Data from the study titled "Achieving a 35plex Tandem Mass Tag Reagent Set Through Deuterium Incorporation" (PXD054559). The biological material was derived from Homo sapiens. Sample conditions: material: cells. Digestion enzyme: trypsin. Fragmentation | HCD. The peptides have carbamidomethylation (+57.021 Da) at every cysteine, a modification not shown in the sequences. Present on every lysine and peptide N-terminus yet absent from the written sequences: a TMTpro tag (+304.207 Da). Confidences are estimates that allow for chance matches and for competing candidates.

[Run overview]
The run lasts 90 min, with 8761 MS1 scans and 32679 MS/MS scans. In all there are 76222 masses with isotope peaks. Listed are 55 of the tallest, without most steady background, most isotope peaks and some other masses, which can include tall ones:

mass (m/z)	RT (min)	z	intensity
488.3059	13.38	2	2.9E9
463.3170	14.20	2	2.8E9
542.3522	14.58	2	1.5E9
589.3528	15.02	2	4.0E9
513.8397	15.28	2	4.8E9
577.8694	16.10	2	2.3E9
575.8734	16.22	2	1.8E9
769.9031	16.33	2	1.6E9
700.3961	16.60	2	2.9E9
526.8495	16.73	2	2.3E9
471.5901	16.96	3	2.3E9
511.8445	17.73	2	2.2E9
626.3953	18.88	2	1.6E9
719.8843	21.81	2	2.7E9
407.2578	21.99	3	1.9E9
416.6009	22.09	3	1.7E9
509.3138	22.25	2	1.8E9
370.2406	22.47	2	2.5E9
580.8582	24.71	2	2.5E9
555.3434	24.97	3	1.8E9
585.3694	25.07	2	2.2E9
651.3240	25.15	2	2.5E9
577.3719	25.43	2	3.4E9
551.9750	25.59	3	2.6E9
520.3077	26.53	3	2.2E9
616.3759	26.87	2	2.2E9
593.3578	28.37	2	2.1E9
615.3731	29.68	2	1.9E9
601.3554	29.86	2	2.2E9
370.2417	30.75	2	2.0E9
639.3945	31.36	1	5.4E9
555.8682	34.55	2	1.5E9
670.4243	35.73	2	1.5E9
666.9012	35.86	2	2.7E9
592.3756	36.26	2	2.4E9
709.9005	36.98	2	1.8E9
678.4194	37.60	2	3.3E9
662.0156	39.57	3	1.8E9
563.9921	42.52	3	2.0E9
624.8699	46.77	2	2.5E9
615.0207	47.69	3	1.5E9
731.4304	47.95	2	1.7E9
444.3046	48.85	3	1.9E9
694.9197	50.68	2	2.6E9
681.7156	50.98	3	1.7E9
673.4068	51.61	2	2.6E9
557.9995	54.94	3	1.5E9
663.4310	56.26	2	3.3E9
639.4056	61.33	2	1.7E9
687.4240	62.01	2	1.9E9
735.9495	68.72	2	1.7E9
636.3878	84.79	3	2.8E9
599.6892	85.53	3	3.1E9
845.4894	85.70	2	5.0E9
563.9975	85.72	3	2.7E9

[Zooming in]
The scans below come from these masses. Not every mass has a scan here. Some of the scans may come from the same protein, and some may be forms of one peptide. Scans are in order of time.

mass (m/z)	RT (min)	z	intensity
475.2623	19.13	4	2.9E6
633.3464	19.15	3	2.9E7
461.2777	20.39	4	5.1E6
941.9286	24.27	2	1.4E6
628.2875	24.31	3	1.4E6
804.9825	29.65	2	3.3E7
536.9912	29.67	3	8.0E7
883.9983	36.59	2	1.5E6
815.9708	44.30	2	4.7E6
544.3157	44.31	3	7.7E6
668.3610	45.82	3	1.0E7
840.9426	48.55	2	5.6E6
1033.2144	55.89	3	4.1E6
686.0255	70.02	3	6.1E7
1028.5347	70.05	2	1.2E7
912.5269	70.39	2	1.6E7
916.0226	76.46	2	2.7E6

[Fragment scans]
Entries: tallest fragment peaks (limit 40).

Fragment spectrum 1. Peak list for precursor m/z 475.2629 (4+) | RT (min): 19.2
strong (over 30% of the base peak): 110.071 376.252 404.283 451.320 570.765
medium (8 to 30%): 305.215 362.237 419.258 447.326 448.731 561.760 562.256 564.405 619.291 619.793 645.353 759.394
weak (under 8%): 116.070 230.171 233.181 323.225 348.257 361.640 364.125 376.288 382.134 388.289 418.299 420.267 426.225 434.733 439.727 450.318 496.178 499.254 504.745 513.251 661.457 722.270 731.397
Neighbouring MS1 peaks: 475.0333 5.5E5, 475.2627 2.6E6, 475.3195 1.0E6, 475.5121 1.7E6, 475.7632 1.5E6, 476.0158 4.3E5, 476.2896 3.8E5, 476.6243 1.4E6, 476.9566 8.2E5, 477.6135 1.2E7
Interpretation: NPENHEDPPLK (prob. 99%)
What each peak is: imm. H at 110.071; tag ion at 305.215; int. HED-H2O at 364.125; int. HED at 382.134; b1 at 419.258; b5-H2O²⁺ at 439.727; b5²⁺ at 448.731; y1 at 451.320; int. NHED at 496.178; b6²⁺ at 513.251; b7-H2O²⁺ at 561.760; b7-NH3²⁺ at 562.256; y2 at 564.405; b7²⁺ at 570.765; b8²⁺ at 619.291; b8²⁺ 13C at 619.793; b3 at 645.353; y3 at 661.457; int. PENHED at 722.270; a4 at 731.397; b4 at 759.394

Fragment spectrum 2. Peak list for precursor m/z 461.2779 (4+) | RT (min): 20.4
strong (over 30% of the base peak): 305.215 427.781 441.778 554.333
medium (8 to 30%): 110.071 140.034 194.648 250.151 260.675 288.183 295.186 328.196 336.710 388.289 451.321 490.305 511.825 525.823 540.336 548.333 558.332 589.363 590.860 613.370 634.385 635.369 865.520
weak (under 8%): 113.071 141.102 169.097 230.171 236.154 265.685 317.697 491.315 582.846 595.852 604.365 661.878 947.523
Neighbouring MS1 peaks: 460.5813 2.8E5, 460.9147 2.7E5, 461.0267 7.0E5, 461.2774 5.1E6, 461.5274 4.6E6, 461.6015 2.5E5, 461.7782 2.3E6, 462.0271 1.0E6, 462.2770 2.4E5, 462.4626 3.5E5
Interpretation: NRPPLPAGTNS(-h2o)K (prob. 75%); or NRPPLPAGT(-h2o)NSK (prob. 10%)
Positional isomers that this scan does not fully resolve.
What each peak is (best match): int. PA-CO at 141.102; int. PA at 169.097; y2²⁺ at 260.675; b2²⁺ at 288.183; tag ion at 305.215; y3²⁺ at 317.697; b3-NH3²⁺ at 328.196; b3²⁺ at 336.710; b5²⁺ at 441.778; y1 at 451.321; b6²⁺ at 490.305; b7²⁺ at 525.823; b8²⁺ at 554.333; b2-NH3 at 558.332; b9-H2O²⁺ at 595.852; y3 at 634.385; b10²⁺ at 661.878; b5-NH3 at 865.520

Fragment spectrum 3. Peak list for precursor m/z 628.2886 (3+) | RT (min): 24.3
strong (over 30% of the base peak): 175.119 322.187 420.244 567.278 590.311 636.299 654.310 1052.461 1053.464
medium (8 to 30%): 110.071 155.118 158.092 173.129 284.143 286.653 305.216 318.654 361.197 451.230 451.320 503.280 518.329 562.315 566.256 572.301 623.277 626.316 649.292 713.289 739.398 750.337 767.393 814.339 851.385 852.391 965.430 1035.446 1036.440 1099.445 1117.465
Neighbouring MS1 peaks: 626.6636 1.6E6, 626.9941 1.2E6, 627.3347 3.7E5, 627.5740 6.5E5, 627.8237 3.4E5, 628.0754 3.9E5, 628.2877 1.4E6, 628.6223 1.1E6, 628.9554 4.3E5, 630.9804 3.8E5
Interpretation: DM(ox)SISNTTM(ox)DEFR (prob. 99%)
What each peak is: y1-NH3 at 158.092; y1 at 175.119; tag ion at 305.216; y2 at 322.187; b1 at 420.244; y3 at 451.230; b2-CH4SO at 503.280; y4 at 566.256; b2 at 567.278; b3-CH4SO at 590.311; a3 at 626.316; b3-H2O at 636.299; y5-CH4SO at 649.292; b3 at 654.310; y5 at 713.289; a4 at 739.398; y6-CH4SO at 750.337; b4 at 767.393; y6 at 814.339; y7-CH4SO at 851.385; y7-CH4SO 13C at 852.391; y8-CH4SO at 965.430; y9-CH4SO at 1052.461; y9-CH4SO 13C at 1053.464; y9-NH3 at 1099.445

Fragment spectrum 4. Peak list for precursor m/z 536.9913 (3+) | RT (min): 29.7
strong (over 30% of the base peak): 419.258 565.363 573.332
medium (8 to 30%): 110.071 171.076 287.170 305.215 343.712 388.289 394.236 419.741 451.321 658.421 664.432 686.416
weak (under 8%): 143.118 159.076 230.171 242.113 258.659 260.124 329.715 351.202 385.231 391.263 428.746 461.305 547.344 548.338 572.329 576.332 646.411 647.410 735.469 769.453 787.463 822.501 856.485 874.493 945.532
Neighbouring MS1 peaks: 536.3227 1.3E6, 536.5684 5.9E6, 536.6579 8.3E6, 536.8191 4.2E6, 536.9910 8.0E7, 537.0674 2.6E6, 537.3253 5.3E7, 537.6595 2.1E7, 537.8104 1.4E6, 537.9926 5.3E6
Interpretation: NPGITSAVNK (prob. 99%)
What each peak is: int. SA at 159.076; int. TSA-H2O at 242.113; int. TSA at 260.124; tag ion at 305.215; a1 at 391.263; b1 at 419.258; y1 at 451.321; y2-NH3 at 548.338; y2 at 565.363; b3 at 573.332; y3-NH3 at 647.410; a4 at 658.421; y3 at 664.432; b4 at 686.416; y4 at 735.469; b5-H2O at 769.453; b5 at 787.463; y5 at 822.501; b6-H2O at 856.485; b6 at 874.493; b7 at 945.532

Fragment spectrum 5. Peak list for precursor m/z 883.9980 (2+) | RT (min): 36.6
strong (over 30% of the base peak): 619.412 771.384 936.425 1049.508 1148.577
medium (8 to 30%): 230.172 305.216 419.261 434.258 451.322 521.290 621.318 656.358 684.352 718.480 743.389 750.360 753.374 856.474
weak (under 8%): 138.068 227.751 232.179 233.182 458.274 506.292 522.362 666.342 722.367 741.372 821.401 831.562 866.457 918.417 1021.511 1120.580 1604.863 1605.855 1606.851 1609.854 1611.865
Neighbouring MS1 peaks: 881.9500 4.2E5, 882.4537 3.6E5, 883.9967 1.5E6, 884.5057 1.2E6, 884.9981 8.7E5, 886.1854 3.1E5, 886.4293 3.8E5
Interpretation: NSDEADLVPAK (prob. 90%)
What each peak is: tag ion at 305.216; b1 at 419.261; y1 at 451.322; b2 at 506.292; y2 at 522.362; y3 at 619.412; b3 at 621.318; y4 at 718.480; a4 at 722.367; b4 at 750.360; b5 at 821.401; y5 at 831.562; b6-H2O at 918.417; b6 at 936.425; a7 at 1021.511; b7 at 1049.508; a8 at 1120.580; b8 at 1148.577

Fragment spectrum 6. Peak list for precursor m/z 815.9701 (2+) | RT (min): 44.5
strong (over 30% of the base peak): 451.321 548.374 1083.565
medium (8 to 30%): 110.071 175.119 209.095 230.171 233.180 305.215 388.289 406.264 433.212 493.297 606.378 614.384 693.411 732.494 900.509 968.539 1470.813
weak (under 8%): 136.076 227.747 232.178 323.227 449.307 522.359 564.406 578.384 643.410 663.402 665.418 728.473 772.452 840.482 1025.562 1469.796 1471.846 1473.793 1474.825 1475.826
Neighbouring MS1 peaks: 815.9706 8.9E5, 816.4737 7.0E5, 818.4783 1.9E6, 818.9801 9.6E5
Interpretation: TSLSFQDPK (prob. 99%)
What each peak is: tag ion at 305.215; b1 at 406.264; y1 at 451.321; b2 at 493.297; y2 at 548.374; a3 at 578.384; b3 at 606.378; y3 at 663.402; a4 at 665.418; b4 at 693.411; b5 at 840.482; b6 at 968.539; y6 at 1025.562; b7 at 1083.565

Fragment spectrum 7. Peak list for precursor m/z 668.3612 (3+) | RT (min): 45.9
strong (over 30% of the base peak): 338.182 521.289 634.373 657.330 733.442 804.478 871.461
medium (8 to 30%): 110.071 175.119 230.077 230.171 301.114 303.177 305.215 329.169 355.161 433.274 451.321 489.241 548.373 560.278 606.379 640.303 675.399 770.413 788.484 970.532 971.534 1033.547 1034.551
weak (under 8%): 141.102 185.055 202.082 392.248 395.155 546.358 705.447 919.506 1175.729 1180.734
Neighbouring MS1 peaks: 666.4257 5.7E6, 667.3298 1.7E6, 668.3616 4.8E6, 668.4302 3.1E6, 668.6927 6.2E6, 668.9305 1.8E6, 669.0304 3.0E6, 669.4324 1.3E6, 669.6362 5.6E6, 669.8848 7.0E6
Interpretation: SELVAN(deam)NVTLPAGEQR (prob. 90%); or SELVANN(deam)VTLPAGEQR (prob. 5%)
Positional isomers that this scan does not fully resolve.
What each peak is (best match): y1 at 175.119; int. N(deam)N-CO at 202.082; int. N(deam)N at 230.077; int. AN(deam)N at 301.114; y2 at 303.177; tag ion at 305.215; y6²⁺ at 329.169; int. PAGE at 355.161; b1 at 392.248; y4 at 489.241; b2 at 521.289; y5 at 560.278; a3 at 606.379; b3 at 634.373; y6-NH3 at 640.303; y6 at 657.330; a4 at 705.447; b4 at 733.442; y7 at 770.413; b5 at 804.478; y8 at 871.461; b6 at 919.506; y9 at 970.532; y9 13C at 971.534; b7 at 1033.547; b7 13C at 1034.551

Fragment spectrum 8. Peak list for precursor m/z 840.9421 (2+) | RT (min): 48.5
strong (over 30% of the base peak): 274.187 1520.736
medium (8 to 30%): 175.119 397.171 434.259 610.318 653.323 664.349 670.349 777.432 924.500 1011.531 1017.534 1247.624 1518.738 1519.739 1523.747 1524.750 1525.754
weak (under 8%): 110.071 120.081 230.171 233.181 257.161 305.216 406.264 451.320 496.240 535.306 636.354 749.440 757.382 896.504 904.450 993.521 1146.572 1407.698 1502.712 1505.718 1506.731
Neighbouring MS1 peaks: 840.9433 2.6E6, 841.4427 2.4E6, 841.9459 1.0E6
Interpretation: ETELFSPPSDVR (prob. 99%)
What each peak is: imm. F at 120.081; y1 at 175.119; y2-NH3 at 257.161; y2 at 274.187; tag ion at 305.216; int. PPSD at 397.171; a1 at 406.264; b1 at 434.259; int. PPSDV at 496.240; b2 at 535.306; a3 at 636.354; y6-NH3 at 653.323; b3 at 664.349; y6 at 670.349; a4 at 749.440; y7 at 757.382; b4 at 777.432; a5 at 896.504; y8 at 904.450; b5 at 924.500; b6-H2O at 993.521; b6 at 1011.531; y9 at 1017.534; y10 at 1146.572; y11 at 1247.624; b10 at 1407.698

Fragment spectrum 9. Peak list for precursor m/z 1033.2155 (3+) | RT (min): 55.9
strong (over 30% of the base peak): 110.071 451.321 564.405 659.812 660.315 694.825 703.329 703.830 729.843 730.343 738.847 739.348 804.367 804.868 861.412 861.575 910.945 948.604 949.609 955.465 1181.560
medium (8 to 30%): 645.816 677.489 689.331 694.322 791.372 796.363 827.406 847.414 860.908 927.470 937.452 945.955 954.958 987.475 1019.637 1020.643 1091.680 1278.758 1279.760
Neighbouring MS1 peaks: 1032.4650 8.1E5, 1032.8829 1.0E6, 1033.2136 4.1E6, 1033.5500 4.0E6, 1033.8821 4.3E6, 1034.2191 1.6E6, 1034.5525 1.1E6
Interpretation: SSSSSSQPEHSAMLVSTAASPSLIK (prob. 99%)
What each peak is: imm. H at 110.071; y1 at 451.321; y2 at 564.405; b10²⁺ at 659.812; b10²⁺ 13C at 660.315; y3 at 677.489; b11-H2O²⁺ at 694.322; b11-H2O²⁺ 13C at 694.825; b11²⁺ at 703.329; b11²⁺ 13C at 703.830; b12-H2O²⁺ at 729.843; b12-H2O²⁺ 13C at 730.343; b12²⁺ at 738.847; b12²⁺ 13C at 739.348; b13²⁺ at 804.367; b6 at 827.406; b14²⁺ at 860.908; y5 at 861.575; a7 at 927.470; b7-H2O at 937.452; y6 at 948.604; y6 13C at 949.609; b7 at 955.465; y7 at 1019.637; y7 13C at 1020.643; b9 at 1181.560; y10 at 1278.758

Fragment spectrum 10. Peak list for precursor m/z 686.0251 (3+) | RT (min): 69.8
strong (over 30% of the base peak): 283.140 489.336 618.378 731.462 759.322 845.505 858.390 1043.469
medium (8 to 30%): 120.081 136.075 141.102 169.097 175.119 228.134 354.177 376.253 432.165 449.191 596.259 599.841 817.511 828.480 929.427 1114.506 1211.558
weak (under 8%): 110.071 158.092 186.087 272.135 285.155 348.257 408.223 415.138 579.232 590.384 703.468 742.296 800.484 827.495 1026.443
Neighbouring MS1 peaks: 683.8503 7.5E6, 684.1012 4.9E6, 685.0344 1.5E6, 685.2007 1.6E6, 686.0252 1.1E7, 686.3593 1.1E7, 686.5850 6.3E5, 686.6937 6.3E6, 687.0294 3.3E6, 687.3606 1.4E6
Interpretation: AIELNPANAVYFCNR (prob. 99%)
What each peak is: imm. F at 120.081; imm. Y at 136.075; int. PA-CO at 141.102; y1-NH3 at 158.092; int. PA at 169.097; y1 at 175.119; int. AN at 186.087; int. LN at 228.134; y2-NH3 at 272.135; int. NPA at 283.140; int. NAV at 285.155; a1 at 348.257; int. PANA at 354.177; b1 at 376.253; y3-NH3 at 432.165; y3 at 449.191; b2 at 489.336; y4-NH3 at 579.232; a3 at 590.384; y4 at 596.259; b3 at 618.378; a4 at 703.468; b4 at 731.462; y5-NH3 at 742.296; y5 at 759.322; a5 at 817.511; b5-H2O at 827.495; b5-NH3 at 828.480; b5 at 845.505; y6 at 858.390; y7 at 929.427; y8-NH3 at 1026.443; y8 at 1043.469; y9 at 1114.506; y10 at 1211.558

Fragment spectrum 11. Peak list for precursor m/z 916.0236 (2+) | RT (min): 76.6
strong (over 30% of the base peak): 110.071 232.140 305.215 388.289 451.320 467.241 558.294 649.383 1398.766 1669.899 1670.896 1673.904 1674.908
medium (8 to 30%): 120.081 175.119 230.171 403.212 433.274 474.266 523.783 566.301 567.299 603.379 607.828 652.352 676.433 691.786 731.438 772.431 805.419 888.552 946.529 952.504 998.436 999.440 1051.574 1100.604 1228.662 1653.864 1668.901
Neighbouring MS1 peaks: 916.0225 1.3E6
Interpretation: QGLQSQIAQVLEGR (prob. 99%)
What each peak is: y1 at 175.119; y2 at 232.140; tag ion at 305.215; b1 at 433.274; y4 at 474.266; b3 at 603.379; b4 at 731.438; y7 at 772.431; b6 at 946.529; y10 at 1100.604; y11 at 1228.662; y13 at 1398.766

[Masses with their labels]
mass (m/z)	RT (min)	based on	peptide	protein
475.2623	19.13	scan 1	NPENHEDPPLK	TRMT5
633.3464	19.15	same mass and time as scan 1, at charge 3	NPENHEDPPLK	TRMT5
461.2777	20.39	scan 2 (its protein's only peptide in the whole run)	NRPPLPAGTNS(-h2o)K (site uncertain)	TMPO (rests on one peptide)
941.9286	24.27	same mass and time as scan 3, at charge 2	DM(ox)SISNTTM(ox)DEFR	CUL3
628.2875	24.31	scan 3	DM(ox)SISNTTM(ox)DEFR	CUL3
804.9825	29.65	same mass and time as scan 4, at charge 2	NPGITSAVNK	TRMT5
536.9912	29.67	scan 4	NPGITSAVNK	TRMT5
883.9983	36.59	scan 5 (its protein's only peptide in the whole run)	NSDEADLVPAK	CBX1 (rests on one peptide)
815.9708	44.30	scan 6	TSLSFQDPK	NES
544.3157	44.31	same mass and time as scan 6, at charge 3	TSLSFQDPK	NES
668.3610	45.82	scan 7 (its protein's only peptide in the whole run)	SELVAN(deam)NVTLPAGEQR (site uncertain)	TMPO (rests on one peptide)
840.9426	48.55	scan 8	ETELFSPPSDVR	TRMT5
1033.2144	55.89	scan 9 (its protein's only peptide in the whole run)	SSSSSSQPEHSAMLVSTAASPSLIK	TMPO (rests on one peptide)
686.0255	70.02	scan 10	AIELNPANAVYFCNR	SGTA
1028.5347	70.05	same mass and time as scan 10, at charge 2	AIELNPANAVYFCNR	SGTA
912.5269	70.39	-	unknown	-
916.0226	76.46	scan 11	QGLQSQIAQVLEGR	NES

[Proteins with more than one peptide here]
- Scans 1, 4 and 8: 3 peptides of tRNA (guanine(37)-N(1))-methyltransferase (TRMT5, Q32P41). These scans cover residues 69-80, 230-239 and 480-490 of its 509 residues.
- Scans 2, 7 and 9: 3 peptides of Lamina-associated polypeptide 2, isoform alpha (TMPO, P42166). These scans cover residues 18-33, 49-60 and 291-315 of its 694 residues.
- Scans 6 and 11: 2 peptides of Nestin (NES, P48681). These scans cover residues 272-285 and 322-330 of its 1621 residues.